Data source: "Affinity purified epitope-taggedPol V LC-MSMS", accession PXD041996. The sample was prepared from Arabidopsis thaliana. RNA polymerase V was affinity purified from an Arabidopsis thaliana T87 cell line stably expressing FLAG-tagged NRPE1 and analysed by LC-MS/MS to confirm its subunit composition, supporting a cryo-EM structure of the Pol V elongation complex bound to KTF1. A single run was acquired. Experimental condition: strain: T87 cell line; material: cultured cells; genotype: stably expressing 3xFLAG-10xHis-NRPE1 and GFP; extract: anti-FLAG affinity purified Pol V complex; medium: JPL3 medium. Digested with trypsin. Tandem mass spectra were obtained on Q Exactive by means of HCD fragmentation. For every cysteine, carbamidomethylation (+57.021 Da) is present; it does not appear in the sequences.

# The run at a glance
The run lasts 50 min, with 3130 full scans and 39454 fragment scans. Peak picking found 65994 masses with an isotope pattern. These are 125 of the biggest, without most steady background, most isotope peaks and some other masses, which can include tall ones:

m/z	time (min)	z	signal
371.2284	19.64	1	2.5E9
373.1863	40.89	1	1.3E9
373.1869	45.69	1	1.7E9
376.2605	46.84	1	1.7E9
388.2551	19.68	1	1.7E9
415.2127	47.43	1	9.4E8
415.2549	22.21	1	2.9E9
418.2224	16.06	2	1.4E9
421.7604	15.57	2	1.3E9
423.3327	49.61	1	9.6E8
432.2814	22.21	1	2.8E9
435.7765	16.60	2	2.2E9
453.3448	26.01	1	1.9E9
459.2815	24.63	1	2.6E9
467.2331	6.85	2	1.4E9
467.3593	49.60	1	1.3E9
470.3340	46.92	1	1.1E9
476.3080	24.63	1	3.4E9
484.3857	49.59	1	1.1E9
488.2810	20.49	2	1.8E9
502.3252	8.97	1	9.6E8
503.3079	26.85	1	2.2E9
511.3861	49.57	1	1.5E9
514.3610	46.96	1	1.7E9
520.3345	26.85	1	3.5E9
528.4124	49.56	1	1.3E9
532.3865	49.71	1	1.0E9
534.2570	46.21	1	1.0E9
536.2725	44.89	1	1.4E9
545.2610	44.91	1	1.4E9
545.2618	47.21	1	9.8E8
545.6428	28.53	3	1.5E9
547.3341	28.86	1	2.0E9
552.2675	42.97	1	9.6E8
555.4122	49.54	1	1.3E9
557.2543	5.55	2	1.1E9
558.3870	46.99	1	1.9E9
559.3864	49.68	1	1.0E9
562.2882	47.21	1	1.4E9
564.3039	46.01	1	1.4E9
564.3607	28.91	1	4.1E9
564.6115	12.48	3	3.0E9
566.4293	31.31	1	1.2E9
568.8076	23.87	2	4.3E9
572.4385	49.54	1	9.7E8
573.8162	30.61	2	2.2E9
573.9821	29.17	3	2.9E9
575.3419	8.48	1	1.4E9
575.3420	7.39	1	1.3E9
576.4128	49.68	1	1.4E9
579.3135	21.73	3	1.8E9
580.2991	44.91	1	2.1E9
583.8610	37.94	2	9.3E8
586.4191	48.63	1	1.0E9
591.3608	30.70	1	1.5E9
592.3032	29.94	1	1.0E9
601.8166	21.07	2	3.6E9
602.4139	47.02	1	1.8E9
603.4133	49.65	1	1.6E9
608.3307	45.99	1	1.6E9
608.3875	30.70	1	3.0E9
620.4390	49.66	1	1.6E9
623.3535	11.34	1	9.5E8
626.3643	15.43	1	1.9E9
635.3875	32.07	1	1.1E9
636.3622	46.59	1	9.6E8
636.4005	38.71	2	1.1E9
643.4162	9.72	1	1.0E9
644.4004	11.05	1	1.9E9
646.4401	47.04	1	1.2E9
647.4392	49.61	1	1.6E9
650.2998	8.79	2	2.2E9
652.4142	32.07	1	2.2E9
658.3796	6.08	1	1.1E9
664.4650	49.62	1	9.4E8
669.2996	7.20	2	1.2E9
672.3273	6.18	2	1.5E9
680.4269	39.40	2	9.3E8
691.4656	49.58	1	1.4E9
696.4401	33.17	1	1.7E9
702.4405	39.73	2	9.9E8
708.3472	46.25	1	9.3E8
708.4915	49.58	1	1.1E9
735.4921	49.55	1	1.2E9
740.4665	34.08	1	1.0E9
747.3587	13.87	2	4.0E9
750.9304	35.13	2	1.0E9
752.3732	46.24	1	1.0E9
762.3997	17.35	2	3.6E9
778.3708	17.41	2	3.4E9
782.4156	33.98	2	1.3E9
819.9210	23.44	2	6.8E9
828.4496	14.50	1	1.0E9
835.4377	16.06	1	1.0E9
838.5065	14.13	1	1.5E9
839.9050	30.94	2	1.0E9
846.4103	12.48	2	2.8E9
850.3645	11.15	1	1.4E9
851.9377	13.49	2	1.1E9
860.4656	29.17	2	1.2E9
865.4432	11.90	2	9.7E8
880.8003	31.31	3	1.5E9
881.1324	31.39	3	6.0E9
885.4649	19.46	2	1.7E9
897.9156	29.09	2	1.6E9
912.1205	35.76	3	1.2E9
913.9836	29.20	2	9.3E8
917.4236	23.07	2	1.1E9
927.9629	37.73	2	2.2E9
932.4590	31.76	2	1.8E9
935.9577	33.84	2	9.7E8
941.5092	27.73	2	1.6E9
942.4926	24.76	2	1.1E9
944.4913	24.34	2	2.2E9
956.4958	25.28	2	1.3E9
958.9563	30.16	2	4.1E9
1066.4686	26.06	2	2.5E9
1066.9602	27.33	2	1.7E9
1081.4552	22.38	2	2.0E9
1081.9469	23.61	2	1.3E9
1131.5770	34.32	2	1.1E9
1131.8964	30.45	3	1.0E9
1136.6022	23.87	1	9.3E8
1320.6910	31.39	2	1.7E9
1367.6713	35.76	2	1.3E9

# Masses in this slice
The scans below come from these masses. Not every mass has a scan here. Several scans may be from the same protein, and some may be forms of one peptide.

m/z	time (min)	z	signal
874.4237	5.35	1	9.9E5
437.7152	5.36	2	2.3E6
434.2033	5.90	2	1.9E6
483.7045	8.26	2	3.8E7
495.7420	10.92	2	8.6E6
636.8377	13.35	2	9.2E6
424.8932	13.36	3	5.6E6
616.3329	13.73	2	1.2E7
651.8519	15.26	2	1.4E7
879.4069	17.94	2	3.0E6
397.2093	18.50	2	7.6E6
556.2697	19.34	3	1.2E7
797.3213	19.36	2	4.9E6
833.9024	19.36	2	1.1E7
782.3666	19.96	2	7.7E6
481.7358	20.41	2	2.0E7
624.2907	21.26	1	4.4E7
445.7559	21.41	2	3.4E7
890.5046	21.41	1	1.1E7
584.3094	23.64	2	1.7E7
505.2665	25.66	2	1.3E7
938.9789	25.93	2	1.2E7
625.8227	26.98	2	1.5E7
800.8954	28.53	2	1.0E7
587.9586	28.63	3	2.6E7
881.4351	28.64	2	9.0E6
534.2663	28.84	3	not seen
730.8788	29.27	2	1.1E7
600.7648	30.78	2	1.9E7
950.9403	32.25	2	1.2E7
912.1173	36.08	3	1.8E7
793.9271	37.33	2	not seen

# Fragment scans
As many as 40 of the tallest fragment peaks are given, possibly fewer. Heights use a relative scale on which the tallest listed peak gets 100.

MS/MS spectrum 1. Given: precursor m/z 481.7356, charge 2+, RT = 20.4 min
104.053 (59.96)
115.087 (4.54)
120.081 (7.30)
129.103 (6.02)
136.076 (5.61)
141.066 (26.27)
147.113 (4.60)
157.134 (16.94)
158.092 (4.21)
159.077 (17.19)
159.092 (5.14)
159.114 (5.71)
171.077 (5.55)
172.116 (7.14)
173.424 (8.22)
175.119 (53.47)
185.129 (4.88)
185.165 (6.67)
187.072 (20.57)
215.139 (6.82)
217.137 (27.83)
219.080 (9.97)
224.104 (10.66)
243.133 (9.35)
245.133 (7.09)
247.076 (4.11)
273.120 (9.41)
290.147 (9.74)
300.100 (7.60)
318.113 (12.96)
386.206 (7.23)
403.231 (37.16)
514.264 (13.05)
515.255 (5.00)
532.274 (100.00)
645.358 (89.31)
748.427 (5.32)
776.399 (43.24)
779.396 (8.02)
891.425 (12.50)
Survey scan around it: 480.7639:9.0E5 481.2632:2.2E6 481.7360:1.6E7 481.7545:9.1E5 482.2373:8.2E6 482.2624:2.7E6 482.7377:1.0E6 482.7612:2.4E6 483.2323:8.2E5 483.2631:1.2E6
Peak assignments: 175.119 is y1 | 290.147 is y2 | 403.231 is y3 | 532.274 is y4 | 645.358 is y5 | 776.399 is y6 | 891.425 is y7 | 187.072 is b2 | 318.113 is b3 | 158.092 is y1-NH3 | 273.120 is y2-NH3 | 386.206 is y3-NH3 | 514.264 is y4-H2O | 300.100 is b3-H2O | 159.077 is a2 | 215.139 is int. LE-CO | 217.137 is int. ML-CO | 219.080 is int. DM-CO | 243.133 is int. LE | 245.133 is int. ML | 247.076 is int. DM | 104.053 is imm M
Best match: ADMLELDR
Confidence in the match: very high
Runners-up: none close
Protein: Glutamate synthase 1 [NADH], chloroplastic (GLT1, Q9LV03)

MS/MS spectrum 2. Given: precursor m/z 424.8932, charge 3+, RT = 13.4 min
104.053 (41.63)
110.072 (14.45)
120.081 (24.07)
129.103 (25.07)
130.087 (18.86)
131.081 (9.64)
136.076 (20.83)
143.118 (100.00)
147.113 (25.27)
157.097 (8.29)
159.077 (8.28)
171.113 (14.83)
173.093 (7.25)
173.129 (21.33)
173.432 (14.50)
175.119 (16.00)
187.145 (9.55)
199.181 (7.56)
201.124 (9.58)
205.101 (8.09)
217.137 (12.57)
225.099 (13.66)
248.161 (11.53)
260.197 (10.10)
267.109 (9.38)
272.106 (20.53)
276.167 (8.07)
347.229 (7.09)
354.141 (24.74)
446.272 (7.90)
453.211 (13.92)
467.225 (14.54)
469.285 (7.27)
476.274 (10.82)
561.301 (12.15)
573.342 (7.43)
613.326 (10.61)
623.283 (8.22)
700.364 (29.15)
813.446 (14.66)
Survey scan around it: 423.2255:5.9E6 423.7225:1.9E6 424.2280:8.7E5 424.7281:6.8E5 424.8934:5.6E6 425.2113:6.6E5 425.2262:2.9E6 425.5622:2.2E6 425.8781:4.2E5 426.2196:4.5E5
Peak assignments: 147.113 is y1 | 248.161 is y2 | 347.229 is y3 | 476.274 is y4 | 613.326 is y5 | 700.364 is y6 | 813.446 is y7 | 171.113 is b2 | 129.103 is y1-H2O | 130.087 is y1-NH3 | 143.118 is a2 | 131.081 is int. GT-CO | 157.097 is int. VG | 159.077 is int. GT | 173.129 is int. LS-CO | 201.124 is int. LS | 225.099 is int. SH | 267.109 is int. HE | 354.141 is int. SHE | 453.211 is int. SHEV | 467.225 is int. LSHE | 104.053 is imm M | 110.072 is imm H
Best match: AVGTMLSHEVTK
Confidence in the match: very high
Runners-up: none close
Protein: Glutamate synthase 1 [NADH], chloroplastic (GLT1, Q9LV03)

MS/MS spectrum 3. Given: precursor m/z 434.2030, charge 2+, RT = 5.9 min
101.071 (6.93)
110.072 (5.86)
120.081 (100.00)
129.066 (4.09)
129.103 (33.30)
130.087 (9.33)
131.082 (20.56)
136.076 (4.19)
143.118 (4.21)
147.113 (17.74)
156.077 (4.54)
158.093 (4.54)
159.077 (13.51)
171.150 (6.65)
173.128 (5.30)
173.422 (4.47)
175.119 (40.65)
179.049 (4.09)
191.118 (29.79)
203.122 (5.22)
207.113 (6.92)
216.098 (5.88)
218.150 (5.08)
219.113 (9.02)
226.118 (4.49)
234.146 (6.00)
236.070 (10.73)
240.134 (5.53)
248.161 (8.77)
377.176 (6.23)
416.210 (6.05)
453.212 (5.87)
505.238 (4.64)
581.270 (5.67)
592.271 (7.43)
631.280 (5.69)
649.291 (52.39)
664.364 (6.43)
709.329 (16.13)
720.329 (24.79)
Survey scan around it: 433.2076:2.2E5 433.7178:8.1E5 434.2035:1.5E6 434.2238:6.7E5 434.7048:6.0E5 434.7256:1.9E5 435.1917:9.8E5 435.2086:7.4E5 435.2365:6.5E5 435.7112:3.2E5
Peak assignments: 175.119 is y1 | 377.176 is y3 | 505.238 is y4 | 592.271 is y5 | 649.291 is y6 | 720.329 is y7 | 219.113 is b2 | 158.093 is y1-NH3 | 631.280 is y6-H2O | 191.118 is a2 | 129.066 is int. AG | 216.098 is int. SQ | 101.071 is imm Q | 120.081 is imm F
Best match: FAGSQSDR
Confidence in the match: very high
Runners-up: none close
Protein: Methionine--tRNA ligase, cytoplasmic (At4g13780, Q9SVN5)

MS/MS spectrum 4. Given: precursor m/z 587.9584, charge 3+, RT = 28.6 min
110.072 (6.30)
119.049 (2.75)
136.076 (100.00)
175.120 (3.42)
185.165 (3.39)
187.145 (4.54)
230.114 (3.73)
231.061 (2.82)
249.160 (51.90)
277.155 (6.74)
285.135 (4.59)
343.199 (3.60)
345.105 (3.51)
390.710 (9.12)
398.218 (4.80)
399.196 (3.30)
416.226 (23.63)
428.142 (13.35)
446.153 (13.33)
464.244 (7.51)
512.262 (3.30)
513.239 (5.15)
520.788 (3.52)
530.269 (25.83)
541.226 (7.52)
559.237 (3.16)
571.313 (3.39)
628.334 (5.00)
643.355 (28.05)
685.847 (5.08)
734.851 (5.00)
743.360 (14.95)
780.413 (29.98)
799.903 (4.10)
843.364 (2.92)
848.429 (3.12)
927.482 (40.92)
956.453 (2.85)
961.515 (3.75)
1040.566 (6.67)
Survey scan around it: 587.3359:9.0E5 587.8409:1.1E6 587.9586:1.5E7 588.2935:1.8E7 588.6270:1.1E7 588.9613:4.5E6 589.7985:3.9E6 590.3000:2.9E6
Peak assignments: 175.120 is y1 | 416.226 is y4 | 530.269 is y5 | 643.355 is y6 | 780.413 is y7 | 390.710 is y7 2+ | 927.482 is y8 | 464.244 is y8 2+ | 1040.566 is y9 | 520.788 is y9 2+ | 571.313 is y10 2+ | 628.334 is y11 2+ | 685.847 is y12 2+ | 743.360 is y13 2+ | 799.903 is y14 2+ | 277.155 is b2 | 398.218 is y4-H2O | 399.196 is y4-NH3 | 512.262 is y5-H2O | 513.239 is y5-NH3 | 734.851 is y13-NH3 2+ | 249.160 is a2 | 231.061 is int. DD | 285.135 is int. FH | 345.105 is int. DDN | 446.153 is int. DDNT | 110.072 is imm H | 136.076 is imm Y
Best match: YLDDNTIFHLNPSGR
Confidence in the match: very high
Runners-up: none close
Protein: S-adenosylmethionine synthase 3 (METK3, Q9SJL8)

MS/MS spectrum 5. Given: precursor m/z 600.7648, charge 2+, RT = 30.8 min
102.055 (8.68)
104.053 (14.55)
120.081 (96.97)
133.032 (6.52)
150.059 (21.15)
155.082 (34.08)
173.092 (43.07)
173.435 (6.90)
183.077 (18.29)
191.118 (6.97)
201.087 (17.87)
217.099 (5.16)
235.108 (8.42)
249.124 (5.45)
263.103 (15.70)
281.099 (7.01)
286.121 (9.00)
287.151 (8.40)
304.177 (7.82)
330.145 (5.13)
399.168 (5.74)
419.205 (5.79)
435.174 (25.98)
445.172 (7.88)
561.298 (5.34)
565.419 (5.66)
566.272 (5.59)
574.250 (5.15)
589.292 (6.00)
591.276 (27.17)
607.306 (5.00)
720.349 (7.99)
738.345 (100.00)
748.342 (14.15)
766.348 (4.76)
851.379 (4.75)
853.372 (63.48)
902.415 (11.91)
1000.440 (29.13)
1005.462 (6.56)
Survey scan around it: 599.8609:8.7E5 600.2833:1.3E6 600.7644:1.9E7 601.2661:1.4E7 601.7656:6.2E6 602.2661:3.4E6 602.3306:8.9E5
Peak assignments: 150.059 is y1 | 281.099 is y2 | 435.174 is y4 | 591.276 is y5 | 738.345 is y6 | 853.372 is y7 | 1000.440 is y8 | 201.087 is b2 | 766.348 is b6 | 574.250 is y5-NH3 | 183.077 is b2-H2O | 330.145 is b3-H2O | 445.172 is b4-H2O | 748.342 is b6-H2O | 902.415 is b8-H2O | 102.055 is a1 | 173.092 is a2 | 155.082 is int. PG | 235.108 is int. FD-CO | 263.103 is int. FD | 286.121 is int. PGM | 304.177 is int. FR | 419.205 is int. DFR | 566.272 is int. FDFR | 104.053 is imm M | 120.081 is imm F
Best match: EAFDFRPGMM
Confidence in the match: very high
Runners-up: none close
Protein: S-adenosylmethionine synthase 3 (METK3, Q9SJL8)

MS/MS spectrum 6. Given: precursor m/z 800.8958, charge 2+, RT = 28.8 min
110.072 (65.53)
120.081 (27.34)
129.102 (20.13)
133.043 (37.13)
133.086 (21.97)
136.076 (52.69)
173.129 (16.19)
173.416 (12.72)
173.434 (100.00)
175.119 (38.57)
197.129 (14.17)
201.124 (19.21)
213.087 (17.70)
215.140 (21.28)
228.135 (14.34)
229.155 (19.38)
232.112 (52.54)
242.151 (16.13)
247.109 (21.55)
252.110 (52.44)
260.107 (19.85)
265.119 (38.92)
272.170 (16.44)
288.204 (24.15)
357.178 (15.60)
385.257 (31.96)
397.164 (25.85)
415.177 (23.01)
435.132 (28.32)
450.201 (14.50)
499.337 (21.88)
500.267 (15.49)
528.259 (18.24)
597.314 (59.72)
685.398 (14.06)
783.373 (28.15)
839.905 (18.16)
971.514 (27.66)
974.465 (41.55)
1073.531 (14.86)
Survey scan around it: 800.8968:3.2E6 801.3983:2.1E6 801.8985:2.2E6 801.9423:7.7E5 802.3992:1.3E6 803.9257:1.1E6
Peak assignments: 175.119 is y1 | 272.170 is y2 | 385.257 is y3 | 974.465 is y8 | 1073.531 is y9 | 252.110 is b2 | 415.177 is b3 | 528.259 is b4 | 397.164 is b3-H2O | 500.267 is a4 | 110.072 is imm H | 136.076 is imm Y
Best match: HNYLVMDVEDIPR
Confidence in the match: very high
Runners-up: none close
Protein: Acetolactate synthase, chloroplastic (ALS, P17597)

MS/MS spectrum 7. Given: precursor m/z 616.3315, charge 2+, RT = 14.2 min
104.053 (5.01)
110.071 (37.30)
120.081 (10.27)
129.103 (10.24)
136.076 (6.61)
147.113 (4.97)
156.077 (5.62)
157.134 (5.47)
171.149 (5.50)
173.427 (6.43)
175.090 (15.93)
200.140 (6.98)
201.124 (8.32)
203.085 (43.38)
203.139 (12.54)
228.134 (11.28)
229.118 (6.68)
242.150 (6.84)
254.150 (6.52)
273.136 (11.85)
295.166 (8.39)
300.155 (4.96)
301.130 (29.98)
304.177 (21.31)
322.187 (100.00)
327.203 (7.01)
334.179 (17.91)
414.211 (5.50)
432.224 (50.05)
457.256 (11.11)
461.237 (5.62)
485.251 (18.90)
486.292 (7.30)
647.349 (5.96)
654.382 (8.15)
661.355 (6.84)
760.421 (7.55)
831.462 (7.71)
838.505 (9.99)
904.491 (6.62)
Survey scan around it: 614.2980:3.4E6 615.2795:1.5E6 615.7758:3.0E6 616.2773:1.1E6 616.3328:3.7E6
Peak assignments: 147.113 is y1 | 461.237 is y5 | 661.355 is y7 | 760.421 is y8 | 831.462 is y9 | 129.103 is y1-H2O | 254.150 is b3-H2O
Best match: ATVEAVTVAGEGK
Confidence in the match: high
Runners-up: none close
Protein: DM2 domain-containing protein (At1g31760, A0A178W7A8)

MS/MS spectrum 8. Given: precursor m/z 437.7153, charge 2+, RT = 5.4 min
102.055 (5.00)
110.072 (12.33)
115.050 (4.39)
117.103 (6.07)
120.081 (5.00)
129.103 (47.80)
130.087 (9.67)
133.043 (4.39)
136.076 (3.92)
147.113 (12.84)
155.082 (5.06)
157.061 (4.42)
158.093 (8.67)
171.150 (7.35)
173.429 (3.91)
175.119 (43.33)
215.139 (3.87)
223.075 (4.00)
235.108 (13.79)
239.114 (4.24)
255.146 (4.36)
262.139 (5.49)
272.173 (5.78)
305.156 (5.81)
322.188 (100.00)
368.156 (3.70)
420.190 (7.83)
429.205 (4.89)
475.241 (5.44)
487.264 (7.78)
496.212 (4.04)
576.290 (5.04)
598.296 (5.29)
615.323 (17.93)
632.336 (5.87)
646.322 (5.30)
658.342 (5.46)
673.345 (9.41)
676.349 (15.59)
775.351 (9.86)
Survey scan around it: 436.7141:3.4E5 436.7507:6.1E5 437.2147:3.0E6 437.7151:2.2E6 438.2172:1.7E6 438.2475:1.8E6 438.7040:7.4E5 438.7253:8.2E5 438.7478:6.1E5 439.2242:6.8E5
Peak assignments: 175.119 is y1 | 272.173 is y2 | 487.264 is y4 | 615.323 is y5 | 775.351 is y6 | 158.093 is y1-NH3 | 255.146 is y2-NH3 | 598.296 is y5-NH3 | 429.205 is p-NH3 2+ | 133.043 is imm C(cam)
Best match: VCQNTPR
Confidence in the match: very high
Runners-up: none close
Protein: Methionine--tRNA ligase, cytoplasmic (At4g13780, Q9SVN5)

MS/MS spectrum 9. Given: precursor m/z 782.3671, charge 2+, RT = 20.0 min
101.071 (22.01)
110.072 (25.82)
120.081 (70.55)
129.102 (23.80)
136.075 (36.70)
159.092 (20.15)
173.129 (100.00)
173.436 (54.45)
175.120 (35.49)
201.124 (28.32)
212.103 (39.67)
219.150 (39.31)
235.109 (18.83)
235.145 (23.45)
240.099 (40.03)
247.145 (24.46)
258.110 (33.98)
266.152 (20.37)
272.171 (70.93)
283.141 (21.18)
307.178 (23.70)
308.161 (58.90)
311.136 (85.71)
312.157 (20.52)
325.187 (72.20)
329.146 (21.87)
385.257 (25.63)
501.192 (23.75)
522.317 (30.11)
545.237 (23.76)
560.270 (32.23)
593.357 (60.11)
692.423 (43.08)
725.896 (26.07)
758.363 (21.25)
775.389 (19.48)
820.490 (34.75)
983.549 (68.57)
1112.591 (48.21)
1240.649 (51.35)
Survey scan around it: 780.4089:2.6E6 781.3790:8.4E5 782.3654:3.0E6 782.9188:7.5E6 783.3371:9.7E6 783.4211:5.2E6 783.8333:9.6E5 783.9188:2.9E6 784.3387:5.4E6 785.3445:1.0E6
Peak assignments: 775.389 is y6 | 201.124 is b2 | 129.102 is y1-H2O | 758.363 is y6-NH3 | 173.129 is a2 | 101.071 is imm Q
Best match: SIGEECIQEEELK
Confidence in the match: low
Runners-up: none close
Protein: Tyrosine--tRNA ligase 1, cytoplasmic (At2g33840, Q8S9J2), if the peptide is right

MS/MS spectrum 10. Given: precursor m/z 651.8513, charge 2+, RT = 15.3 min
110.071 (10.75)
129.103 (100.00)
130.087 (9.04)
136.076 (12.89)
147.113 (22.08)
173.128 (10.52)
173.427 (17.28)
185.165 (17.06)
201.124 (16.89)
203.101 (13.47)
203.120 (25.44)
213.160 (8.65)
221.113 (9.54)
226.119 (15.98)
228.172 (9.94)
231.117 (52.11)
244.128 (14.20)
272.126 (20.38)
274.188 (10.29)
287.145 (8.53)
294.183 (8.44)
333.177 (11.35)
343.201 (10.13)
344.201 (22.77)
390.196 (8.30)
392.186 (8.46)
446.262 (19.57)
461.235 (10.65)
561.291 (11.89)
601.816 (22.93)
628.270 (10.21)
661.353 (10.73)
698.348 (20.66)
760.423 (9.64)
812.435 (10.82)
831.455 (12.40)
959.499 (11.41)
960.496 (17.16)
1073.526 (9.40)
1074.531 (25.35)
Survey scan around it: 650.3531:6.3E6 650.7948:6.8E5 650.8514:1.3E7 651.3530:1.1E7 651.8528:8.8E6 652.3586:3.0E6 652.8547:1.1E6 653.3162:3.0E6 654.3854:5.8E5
Against scan 7, this peptide measures about 71.04 Da heavier. Shared peaks include that scan's y1, y5, y7, y8 and y9.
Peak assignments: 147.113 is y1 | 333.177 is y3 | 390.196 is y4 | 461.235 is y5 | 661.353 is y7 | 760.423 is y8 | 831.455 is y9 | 960.496 is y10 | 244.128 is b3 | 343.201 is b4 | 129.103 is y1-H2O | 130.087 is y1-NH3 | 226.119 is b3-H2O
Best match: AATVEAVTVAGEGK
Confidence in the match: very high
Runners-up: none close
Protein: DM2 domain-containing protein (At1g31760, A0A178W7A8)

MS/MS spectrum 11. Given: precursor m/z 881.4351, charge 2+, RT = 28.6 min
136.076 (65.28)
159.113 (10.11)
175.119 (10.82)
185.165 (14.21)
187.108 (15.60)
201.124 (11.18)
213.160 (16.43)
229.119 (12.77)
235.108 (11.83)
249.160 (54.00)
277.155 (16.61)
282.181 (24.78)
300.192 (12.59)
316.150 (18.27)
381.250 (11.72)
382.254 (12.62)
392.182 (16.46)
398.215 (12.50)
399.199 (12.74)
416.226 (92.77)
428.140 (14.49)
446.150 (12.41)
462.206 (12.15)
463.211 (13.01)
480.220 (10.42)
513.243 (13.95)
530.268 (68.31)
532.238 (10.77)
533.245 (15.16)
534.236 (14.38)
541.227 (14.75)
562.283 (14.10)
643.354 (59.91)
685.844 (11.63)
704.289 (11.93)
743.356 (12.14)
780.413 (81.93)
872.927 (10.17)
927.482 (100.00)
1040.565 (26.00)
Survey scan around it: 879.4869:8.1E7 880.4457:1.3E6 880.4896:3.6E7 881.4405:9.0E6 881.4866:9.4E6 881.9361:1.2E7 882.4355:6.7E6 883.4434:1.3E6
The same neutral mass as scan 4, at another charge and at about the same time. The peaks in common include scan 4's y4, y5, y6, y7, y8, y9, y12 2+ and y13 2+.
Peak assignments: 175.119 is y1 | 416.226 is y4 | 530.268 is y5 | 643.354 is y6 | 780.413 is y7 | 927.482 is y8 | 1040.565 is y9 | 685.844 is y12 2+ | 743.356 is y13 2+ | 277.155 is b2 | 392.182 is b3 | 398.215 is y4-H2O | 399.199 is y4-NH3 | 513.243 is y5-NH3 | 704.289 is b6-H2O | 249.160 is a2 | 872.927 is p-NH3 2+ | 201.124 is int. LD-CO | 229.119 is int. LD | 446.150 is int. DDNT | 136.076 is imm Y
Best match: YLDDNTIFHLNPSGR
Confidence in the match: very high
Runners-up: none close
Protein: S-adenosylmethionine synthase 3 (METK3, Q9SJL8)

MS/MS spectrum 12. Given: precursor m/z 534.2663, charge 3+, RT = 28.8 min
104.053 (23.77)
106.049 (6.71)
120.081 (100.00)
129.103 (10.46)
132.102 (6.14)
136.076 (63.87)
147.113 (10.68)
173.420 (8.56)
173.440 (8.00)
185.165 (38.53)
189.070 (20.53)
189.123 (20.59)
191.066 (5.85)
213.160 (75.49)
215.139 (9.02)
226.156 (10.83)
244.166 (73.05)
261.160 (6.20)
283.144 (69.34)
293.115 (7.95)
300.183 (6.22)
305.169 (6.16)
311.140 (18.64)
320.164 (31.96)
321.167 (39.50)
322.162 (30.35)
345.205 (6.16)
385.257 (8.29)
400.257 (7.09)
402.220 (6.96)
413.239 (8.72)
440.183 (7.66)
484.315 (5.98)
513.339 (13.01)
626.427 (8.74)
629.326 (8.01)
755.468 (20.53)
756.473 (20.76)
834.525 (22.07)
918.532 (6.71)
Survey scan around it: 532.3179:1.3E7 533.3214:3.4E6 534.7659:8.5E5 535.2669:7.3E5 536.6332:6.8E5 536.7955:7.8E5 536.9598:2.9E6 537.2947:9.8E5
Peak assignments: 385.257 is y3 | 629.326 is y5 | 104.053 is imm M | 136.076 is imm Y
Best match: HNYLVMDVEDIPR
Confidence in the match: low
Runners-up: none close
Protein: Acetolactate synthase, chloroplastic (ALS, P17597), if the peptide is right
Probably co-isolated: FYEILGVPK, charge 2, m/z 533.30; its peaks: 147.113 is y1 | 244.166 is y2 | 311.140 is b2 | 400.257 is y4 | 440.183 is b3 | 513.339 is y5 | 626.427 is y6 | 755.468 is y7 | 918.532 is y8

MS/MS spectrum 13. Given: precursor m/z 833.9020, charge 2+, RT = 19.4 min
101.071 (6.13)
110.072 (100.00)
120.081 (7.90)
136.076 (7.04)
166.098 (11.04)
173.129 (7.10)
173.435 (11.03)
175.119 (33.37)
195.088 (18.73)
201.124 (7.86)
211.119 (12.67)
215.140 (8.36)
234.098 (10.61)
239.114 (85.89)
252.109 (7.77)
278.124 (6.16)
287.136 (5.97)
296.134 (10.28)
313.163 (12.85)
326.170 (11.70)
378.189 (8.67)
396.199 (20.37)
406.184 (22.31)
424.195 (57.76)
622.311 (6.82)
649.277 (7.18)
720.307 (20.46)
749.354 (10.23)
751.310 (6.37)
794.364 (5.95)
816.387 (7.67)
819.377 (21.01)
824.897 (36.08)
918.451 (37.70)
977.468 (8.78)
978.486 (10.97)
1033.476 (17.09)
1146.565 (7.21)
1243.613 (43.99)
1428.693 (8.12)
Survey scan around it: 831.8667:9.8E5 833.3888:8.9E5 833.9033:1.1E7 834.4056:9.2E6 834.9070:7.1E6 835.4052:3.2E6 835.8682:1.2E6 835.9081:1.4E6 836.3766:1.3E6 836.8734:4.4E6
Peak assignments: 175.119 is y1 | 649.277 is y5 | 720.307 is y6 | 819.377 is y7 | 918.451 is y8 | 1033.476 is y9 | 1146.565 is y10 | 1243.613 is y11 | 622.311 is y11 2+ | 1428.693 is y13 | 239.114 is b2 | 296.134 is b3 | 424.195 is b4 | 749.354 is b7 | 278.124 is b3-H2O | 406.184 is b4-H2O | 211.119 is a2 | 396.199 is a4 | 824.897 is p-H2O 2+ | 287.136 is int. TGQ | 326.170 is int. PLD | 101.071 is imm Q | 110.072 is imm H
Best match: HTGQPLDVVANNMDR
Confidence in the match: very high
Runners-up: none close
Protein: ATP-dependent Clp protease proteolytic subunit 2, mitochondrial (CLPP2, Q9FN42)

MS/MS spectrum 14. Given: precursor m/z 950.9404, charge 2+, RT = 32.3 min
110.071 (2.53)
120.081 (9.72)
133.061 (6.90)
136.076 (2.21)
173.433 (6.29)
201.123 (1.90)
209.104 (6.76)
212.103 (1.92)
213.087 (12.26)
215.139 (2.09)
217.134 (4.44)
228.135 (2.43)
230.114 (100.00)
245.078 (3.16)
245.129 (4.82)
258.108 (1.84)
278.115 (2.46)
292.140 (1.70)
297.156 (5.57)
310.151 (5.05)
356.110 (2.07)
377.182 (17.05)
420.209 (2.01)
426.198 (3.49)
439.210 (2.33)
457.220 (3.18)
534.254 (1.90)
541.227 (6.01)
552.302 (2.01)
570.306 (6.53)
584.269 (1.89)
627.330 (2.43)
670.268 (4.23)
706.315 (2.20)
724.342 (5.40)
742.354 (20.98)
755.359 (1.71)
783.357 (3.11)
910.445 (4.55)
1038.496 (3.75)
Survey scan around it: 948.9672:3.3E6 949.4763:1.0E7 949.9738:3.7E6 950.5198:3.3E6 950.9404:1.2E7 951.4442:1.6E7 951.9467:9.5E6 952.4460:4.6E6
Peak assignments: 133.061 is y1 | 230.114 is y2 | 377.182 is y3 | 209.104 is b2 | 310.151 is b3 | 457.220 is b4 | 570.306 is b5 | 627.330 is b6 | 742.354 is b7 | 420.209 is b8 2+ | 910.445 is b9 | 1038.496 is b10 | 584.269 is b11 2+ | 706.315 is b13 2+ | 212.103 is y2-H2O | 213.087 is y2-NH3 | 292.140 is b3-H2O | 439.210 is b4-H2O | 724.342 is b7-H2O | 217.134 is int. FP-CO | 245.078 is int. ED | 245.129 is int. FP | 258.108 is int. QE | 297.156 is int. PAQ | 426.198 is int. PAQE | 541.227 is int. PAQED | 670.268 is int. PAQEDE | 110.071 is imm H | 120.081 is imm F
Best match: AHTFLGDPAQEDEIFPN
Confidence in the match: very high
Runners-up: none close
Protein: Acetolactate synthase, chloroplastic (ALS, P17597)

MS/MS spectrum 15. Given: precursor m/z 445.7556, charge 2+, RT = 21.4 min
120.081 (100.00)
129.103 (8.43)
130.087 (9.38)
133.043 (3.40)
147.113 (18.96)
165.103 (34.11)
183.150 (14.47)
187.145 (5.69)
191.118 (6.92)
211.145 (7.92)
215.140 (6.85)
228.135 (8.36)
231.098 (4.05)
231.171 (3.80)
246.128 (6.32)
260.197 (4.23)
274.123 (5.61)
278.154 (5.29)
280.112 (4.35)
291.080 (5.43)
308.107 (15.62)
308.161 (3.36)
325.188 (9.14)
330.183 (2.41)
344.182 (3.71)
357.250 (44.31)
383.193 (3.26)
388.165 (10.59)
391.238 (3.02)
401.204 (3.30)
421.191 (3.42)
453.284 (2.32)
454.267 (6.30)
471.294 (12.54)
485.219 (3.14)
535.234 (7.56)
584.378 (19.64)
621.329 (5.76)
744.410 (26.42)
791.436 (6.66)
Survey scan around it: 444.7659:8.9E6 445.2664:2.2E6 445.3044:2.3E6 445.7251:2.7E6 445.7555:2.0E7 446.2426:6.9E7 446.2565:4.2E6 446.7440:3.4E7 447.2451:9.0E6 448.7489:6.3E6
Peak assignments: 147.113 is y1 | 278.154 is y2 | 391.238 is y3 | 621.329 is y5 | 791.436 is y7 | 130.087 is y1-NH3 | 129.103 is a2
Best match: VGITEIMK
Confidence in the match: very high
Runners-up: none close
Protein: DM2 domain-containing protein (At1g31760, A0A178W7A8)
Probably co-isolated: FCLNPIK, charge 2, m/z 446.24; its peaks: 260.197 is y2 | 308.107 is b2 | 357.250 is y3 | 421.191 is b3 | 471.294 is y4 | 535.234 is b4 | 584.378 is y5 | 744.410 is y6

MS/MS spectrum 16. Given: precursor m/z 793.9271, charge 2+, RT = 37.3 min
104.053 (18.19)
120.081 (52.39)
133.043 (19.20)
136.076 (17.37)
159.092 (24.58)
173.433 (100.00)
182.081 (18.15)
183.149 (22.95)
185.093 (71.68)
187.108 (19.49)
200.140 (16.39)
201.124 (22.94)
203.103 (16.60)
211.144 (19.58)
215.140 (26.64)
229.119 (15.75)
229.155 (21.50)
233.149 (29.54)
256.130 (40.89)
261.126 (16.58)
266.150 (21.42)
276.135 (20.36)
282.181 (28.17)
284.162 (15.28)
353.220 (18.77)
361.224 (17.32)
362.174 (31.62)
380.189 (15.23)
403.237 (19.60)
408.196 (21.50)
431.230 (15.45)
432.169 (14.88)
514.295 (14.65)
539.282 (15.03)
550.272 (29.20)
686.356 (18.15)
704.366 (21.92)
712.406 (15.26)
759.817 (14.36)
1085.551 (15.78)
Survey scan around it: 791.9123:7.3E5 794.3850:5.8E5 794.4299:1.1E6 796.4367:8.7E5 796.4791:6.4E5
Peak assignments: 229.155 is y2 | 514.295 is y4 | 1085.551 is y9 | 276.135 is b3 | 211.144 is y2-H2O | 120.081 is imm F
Best match: AFGIIDEVIDERPL
Confidence in the match: low
Runners-up: none close
Protein: ATP-dependent Clp protease proteolytic subunit 2, mitochondrial (CLPP2, Q9FN42), if the peptide is right

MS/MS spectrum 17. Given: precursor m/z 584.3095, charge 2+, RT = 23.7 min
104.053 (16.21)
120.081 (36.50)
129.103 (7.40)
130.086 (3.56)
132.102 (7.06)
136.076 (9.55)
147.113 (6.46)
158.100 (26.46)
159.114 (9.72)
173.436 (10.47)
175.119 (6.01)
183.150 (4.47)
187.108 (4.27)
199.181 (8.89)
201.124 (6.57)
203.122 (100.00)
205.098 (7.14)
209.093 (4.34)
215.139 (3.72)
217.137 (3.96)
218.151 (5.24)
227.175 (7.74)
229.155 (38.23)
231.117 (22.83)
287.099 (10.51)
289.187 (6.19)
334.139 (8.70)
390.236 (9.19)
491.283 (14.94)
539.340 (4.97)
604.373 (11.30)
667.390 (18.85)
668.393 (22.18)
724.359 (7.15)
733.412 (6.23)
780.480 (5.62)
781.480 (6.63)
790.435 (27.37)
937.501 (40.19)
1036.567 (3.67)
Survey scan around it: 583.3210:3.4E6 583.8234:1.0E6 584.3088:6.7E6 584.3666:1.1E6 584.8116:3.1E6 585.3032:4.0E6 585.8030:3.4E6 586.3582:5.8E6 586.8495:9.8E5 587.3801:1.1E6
Peak assignments: 147.113 is y1 | 218.151 is y2 | 289.187 is y3 | 390.236 is y4 | 491.283 is y5 | 604.373 is y6 | 733.412 is y7 | 790.435 is y8 | 937.501 is y9 | 1036.567 is y10 | 231.117 is b2 | 129.103 is y1-H2O | 130.086 is y1-NH3 | 201.124 is y2-NH3 | 203.122 is a2 | 205.098 is int. FG | 215.139 is int. IT | 334.139 is int. FGE | 104.053 is imm M | 120.081 is imm F
Best match: MVFGEITTAAK
Confidence in the match: very high
Runners-up: none close
Protein: S-adenosylmethionine synthase 3 (METK3, Q9SJL8)

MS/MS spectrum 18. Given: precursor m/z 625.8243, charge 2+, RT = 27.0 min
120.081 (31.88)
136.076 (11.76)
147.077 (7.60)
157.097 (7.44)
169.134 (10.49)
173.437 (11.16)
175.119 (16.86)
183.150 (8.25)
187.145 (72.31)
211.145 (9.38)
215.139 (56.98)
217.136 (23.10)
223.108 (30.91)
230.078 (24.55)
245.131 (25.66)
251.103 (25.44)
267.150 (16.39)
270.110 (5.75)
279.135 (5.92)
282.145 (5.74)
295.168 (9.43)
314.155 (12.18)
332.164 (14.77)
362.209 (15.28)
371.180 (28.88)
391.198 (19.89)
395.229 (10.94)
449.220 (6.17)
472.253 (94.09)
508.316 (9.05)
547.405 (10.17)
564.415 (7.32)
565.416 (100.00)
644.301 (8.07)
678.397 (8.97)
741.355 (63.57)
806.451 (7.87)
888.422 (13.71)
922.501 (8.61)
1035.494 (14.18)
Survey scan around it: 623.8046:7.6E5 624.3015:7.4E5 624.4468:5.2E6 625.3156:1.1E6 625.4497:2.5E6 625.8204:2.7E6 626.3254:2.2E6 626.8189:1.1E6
Peak assignments: 175.119 is y1 | 678.397 is y6 | 806.451 is y7 | 120.081 is imm F
Best match: SDELQFVGISR
Confidence in the match: high
Runners-up: none close
Protein: Bifunctional monothiol glutaredoxin-S16, chloroplastic (GRXS16, Q8H7F6)

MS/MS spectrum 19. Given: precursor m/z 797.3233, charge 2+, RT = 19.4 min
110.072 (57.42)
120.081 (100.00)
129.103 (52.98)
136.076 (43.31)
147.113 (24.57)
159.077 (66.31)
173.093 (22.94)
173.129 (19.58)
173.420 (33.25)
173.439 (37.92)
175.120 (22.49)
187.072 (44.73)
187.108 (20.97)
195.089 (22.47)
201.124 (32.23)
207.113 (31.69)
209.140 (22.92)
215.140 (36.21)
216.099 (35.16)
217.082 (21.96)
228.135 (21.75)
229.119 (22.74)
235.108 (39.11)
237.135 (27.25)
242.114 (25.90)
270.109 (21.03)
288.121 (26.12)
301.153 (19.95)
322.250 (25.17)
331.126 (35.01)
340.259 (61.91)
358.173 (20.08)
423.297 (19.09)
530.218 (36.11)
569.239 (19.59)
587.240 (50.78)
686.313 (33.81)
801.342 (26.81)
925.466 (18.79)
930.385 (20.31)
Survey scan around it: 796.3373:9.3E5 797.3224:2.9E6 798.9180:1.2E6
Peak assignments: 530.218 is y5 | 587.240 is y6 | 686.313 is y7 | 801.342 is y8 | 930.385 is y9 | 187.072 is b2 | 288.121 is b3 | 173.093 is y2-H2O | 569.239 is y6-H2O | 270.109 is b3-H2O | 159.077 is a2 | 331.126 is int. TND | 110.072 is imm H | 120.081 is imm F
Best match: DATNDFEDVGHSDTA
Confidence in the match: very high
Runners-up: none close
Protein: Cytochrome b5 isoform E (CYTB5-E, Q42342)

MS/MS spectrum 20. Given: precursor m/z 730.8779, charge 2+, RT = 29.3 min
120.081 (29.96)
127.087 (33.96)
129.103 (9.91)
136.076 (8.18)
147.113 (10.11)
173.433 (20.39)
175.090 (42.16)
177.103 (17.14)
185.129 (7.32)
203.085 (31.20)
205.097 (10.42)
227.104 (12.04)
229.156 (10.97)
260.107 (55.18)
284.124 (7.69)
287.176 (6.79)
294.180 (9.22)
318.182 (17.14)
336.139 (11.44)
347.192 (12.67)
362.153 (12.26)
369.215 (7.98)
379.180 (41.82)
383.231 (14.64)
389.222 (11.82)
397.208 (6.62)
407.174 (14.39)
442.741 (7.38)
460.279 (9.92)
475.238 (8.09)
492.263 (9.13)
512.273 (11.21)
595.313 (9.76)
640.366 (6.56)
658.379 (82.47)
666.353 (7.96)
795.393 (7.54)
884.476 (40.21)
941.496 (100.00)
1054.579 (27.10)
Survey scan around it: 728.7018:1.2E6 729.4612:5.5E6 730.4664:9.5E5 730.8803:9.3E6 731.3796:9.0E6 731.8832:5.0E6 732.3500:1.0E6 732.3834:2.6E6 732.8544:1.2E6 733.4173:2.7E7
Peak assignments: 147.113 is y1 | 347.192 is y3 | 460.279 is y4 | 658.379 is y6 | 884.476 is y8 | 442.741 is y8 2+ | 941.496 is y9 | 1054.579 is y10 | 203.085 is b2 | 260.107 is b3 | 407.174 is b4 | 129.103 is y1-H2O | 640.366 is y6-H2O | 175.090 is a2 | 379.180 is a4 | 177.103 is int. GF-CO | 185.129 is int. LA | 205.097 is int. GF | 227.104 is int. PE | 284.124 is int. GPE | 318.182 is int. GFL | 336.139 is int. MGF | 383.231 is int. PTLA | 397.208 is int. LGPE | 512.273 is int. PTLAE | 120.081 is imm F
Best match: AMGFLGPEPTLAEK
Confidence in the match: very high
Runners-up: none close
Protein: Glutamate synthase 1 [NADH], chloroplastic (GLT1, Q9LV03)

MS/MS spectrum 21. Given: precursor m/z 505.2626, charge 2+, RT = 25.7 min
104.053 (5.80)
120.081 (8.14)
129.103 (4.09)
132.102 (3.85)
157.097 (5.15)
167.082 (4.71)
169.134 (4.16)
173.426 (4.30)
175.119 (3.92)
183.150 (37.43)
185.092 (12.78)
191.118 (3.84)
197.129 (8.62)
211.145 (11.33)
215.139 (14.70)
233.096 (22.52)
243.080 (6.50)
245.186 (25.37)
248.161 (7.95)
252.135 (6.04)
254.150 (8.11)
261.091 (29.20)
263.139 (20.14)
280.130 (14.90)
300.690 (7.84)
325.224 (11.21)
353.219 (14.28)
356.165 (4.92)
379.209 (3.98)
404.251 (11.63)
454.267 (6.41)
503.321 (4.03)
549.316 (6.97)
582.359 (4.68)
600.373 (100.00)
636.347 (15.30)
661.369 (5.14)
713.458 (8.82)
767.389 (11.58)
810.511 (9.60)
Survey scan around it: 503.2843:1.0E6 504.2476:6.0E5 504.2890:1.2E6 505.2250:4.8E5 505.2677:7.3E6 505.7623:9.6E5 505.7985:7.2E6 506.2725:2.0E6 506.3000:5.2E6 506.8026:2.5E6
Peak assignments: 175.119 is y1 | 379.209 is y3 | 549.316 is y5 | 636.347 is y6 | 767.389 is y7 | 356.165 is b3-H2O | 215.139 is a2 | 104.053 is imm M | 120.081 is imm F
Best match: EIMSGLGFR
Confidence in the match: very high
Runners-up: none close
Protein: Glutamate synthase 1 [NADH], chloroplastic (GLT1, Q9LV03)

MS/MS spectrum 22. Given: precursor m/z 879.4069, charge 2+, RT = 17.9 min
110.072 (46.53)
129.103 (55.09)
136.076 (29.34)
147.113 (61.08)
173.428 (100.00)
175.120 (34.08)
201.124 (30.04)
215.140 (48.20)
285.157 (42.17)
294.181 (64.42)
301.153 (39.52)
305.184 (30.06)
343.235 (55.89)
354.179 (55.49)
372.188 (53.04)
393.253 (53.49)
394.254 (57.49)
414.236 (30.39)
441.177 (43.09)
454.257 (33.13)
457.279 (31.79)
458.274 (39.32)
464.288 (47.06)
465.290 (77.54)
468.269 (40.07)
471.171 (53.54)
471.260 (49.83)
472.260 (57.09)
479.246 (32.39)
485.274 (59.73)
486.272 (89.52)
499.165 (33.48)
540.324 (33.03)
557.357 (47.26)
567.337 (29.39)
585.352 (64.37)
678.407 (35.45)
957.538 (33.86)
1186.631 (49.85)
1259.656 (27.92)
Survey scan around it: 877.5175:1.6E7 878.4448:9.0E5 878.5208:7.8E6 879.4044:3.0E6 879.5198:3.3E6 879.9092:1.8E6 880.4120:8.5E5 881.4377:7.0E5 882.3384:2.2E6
Peak assignments: 147.113 is y1 | 305.184 is y3 | 479.246 is y5 | 1259.656 is y13 | 499.165 is b4 | 129.103 is y1-H2O | 471.171 is a4 | 110.072 is imm H
Best match: MDDHPGGDEVLLSSTGK
Confidence in the match: high
Runners-up: none close
Protein: Cytochrome b5 isoform E (CYTB5-E, Q42342)

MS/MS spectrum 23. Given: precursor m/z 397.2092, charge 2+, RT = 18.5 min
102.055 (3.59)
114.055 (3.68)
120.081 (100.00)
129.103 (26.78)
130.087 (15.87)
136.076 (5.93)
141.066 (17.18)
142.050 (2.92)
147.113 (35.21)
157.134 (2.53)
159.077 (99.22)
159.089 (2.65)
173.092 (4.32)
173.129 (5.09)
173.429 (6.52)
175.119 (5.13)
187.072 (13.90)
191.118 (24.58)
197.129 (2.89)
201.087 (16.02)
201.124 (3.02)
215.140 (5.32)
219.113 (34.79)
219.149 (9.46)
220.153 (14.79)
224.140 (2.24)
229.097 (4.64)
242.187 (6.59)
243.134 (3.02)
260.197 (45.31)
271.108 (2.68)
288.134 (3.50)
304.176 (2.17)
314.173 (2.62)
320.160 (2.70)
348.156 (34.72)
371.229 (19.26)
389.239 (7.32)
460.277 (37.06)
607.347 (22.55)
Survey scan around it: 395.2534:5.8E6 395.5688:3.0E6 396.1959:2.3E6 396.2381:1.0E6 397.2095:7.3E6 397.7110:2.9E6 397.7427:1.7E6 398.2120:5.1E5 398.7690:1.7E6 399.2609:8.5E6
Peak assignments: 147.113 is y1 | 260.197 is y2 | 389.239 is y3 | 460.277 is y4 | 607.347 is y5 | 304.176 is y5 2+ | 187.072 is b2 | 129.103 is y1-H2O | 130.087 is y1-NH3 | 242.187 is y2-H2O | 371.229 is y3-H2O | 159.077 is a2 | 173.092 is int. AE-CO | 191.118 is int. AF-CO | 201.087 is int. AE | 215.140 is int. EL-CO | 219.113 is int. AF | 243.134 is int. EL | 314.173 is int. AEL | 348.156 is int. FAE | 102.055 is imm E | 120.081 is imm F
Best match: DAFAELK
Confidence in the match: very high
Runners-up: none close
Protein: Glutamate synthase 1 [NADH], chloroplastic (GLT1, Q9LV03)

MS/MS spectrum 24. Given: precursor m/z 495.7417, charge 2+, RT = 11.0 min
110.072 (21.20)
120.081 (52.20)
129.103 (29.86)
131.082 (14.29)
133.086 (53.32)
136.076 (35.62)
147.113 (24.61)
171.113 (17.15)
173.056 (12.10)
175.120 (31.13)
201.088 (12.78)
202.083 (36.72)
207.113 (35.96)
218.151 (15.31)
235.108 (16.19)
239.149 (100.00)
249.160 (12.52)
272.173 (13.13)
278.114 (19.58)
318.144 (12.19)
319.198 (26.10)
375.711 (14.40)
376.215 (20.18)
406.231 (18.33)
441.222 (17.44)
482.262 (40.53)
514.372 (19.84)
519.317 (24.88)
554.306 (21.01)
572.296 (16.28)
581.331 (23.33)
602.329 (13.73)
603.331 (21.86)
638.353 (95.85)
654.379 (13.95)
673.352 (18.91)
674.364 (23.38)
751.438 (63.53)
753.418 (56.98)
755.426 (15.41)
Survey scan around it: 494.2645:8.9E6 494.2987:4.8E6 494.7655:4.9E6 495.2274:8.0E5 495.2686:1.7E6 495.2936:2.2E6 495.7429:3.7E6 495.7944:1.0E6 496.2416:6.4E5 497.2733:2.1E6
Peak assignments: 147.113 is y1 | 129.103 is y1-H2O | 131.082 is a2
Best match: SADVGLDADK
Confidence in the match: low
Runners-up: none close
Protein: S-adenosylmethionine synthase 3 (METK3, Q9SJL8), if the peptide is right

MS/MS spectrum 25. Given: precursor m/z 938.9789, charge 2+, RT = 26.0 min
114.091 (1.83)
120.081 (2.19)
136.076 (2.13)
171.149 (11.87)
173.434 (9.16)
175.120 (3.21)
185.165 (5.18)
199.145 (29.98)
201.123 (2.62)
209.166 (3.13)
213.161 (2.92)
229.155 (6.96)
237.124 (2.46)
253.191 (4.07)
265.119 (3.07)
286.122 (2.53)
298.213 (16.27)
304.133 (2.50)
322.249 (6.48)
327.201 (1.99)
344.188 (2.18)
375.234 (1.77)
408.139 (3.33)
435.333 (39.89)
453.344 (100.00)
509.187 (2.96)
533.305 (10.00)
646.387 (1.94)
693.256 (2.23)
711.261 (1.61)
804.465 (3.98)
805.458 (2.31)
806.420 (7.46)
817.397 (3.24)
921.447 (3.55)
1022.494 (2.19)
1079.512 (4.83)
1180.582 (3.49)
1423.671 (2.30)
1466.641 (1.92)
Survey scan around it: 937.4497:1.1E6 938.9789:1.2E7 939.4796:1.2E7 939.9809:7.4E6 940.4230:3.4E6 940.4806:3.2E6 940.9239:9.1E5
Peak assignments: 175.120 is y1 | 375.234 is y3 | 533.305 is y5 | 646.387 is y6 | 806.420 is y7 | 921.447 is y8 | 1022.494 is y9 | 1079.512 is y10 | 1466.641 is y15 | 199.145 is b2 | 298.213 is b3 | 171.149 is a2 | 327.201 is int. VIGG
Best match: VVVIGGGDTGTDCIGTSIR
Confidence in the match: very high
Runners-up: none close
Protein: Glutamate synthase 1 [NADH], chloroplastic (GLT1, Q9LV03)

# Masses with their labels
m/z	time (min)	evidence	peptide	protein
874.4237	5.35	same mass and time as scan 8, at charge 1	VCQNTPR	At4g13780
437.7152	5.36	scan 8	VCQNTPR	At4g13780
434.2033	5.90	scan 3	FAGSQSDR	At4g13780
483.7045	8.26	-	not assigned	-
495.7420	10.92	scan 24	SADVGLDADK (only a guess)	METK3, if the peptide is right
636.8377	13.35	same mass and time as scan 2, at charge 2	AVGTMLSHEVTK	GLT1
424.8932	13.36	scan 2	AVGTMLSHEVTK	GLT1
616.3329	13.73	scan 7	ATVEAVTVAGEGK	DM2 domain-containing protein (A0A178W7A8)
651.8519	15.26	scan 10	AATVEAVTVAGEGK	DM2 domain-containing protein (A0A178W7A8)
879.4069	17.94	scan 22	MDDHPGGDEVLLSSTGK	CYTB5-E
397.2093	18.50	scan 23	DAFAELK	GLT1
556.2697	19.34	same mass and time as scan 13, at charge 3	HTGQPLDVVANNMDR	CLPP2
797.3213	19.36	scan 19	DATNDFEDVGHSDTA	CYTB5-E
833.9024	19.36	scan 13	HTGQPLDVVANNMDR	CLPP2
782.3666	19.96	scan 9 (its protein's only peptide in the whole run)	SIGEECIQEEELK (uncertain)	At2g33840, if the peptide is right (rests on one peptide)
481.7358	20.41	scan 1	ADMLELDR	GLT1
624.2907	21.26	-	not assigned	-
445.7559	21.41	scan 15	VGITEIMK	DM2 domain-containing protein (A0A178W7A8)
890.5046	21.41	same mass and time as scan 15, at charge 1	VGITEIMK	DM2 domain-containing protein (A0A178W7A8)
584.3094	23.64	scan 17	MVFGEITTAAK	METK3
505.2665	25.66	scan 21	EIMSGLGFR	GLT1
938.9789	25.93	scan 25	VVVIGGGDTGTDCIGTSIR	GLT1
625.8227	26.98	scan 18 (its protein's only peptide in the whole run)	SDELQFVGISR	GRXS16 (rests on one peptide)
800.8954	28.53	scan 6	HNYLVMDVEDIPR	ALS
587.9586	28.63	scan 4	YLDDNTIFHLNPSGR	METK3
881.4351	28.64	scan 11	YLDDNTIFHLNPSGR	METK3
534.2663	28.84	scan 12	HNYLVMDVEDIPR (uncertain)	ALS, if the peptide is right
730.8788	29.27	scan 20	AMGFLGPEPTLAEK	GLT1
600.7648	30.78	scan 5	EAFDFRPGMM	METK3
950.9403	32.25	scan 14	AHTFLGDPAQEDEIFPN	ALS
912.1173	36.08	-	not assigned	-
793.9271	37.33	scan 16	AFGIIDEVIDERPL (uncertain)	CLPP2, if the peptide is right

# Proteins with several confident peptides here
- Scans 1, 2, 20, 21, 23 and 25: 6 peptides of Glutamate synthase 1 [NADH], chloroplastic (GLT1, Q9LV03). These scans cover residues 1310-1318, 1327-1334, 1408-1419, 1665-1671, 1991-2009 and 2114-2127 of its 2208 residues.
- Scans 3 and 8: 2 peptides of Methionine--tRNA ligase, cytoplasmic (At4g13780, Q9SVN5). These scans cover residues 192-198 and 583-590 of its 797 residues.
- Scans 4, 5, 11 and 17: 3 peptides of S-adenosylmethionine synthase 3 (METK3, Q9SJL8). These scans cover residues 52-62, 223-237 and 339-348 of its 390 residues. Scan 24 may belong here too.
- Scans 6 and 14: 2 peptides of Acetolactate synthase, chloroplastic (ALS, P17597). These scans cover residues 221-233 and 584-600 of its 670 residues. Scan 12 may belong here too.
- Scans 7, 10 and 15: 3 peptides of DM2 domain-containing protein (At1g31760, A0A178W7A8). These scans cover residues 18-31 and 95-102 of its 112 residues.
- Scans 19 and 22: 2 peptides of Cytochrome b5 isoform E (CYTB5-E, Q42342). These scans cover residues 37-68 of its 134 residues.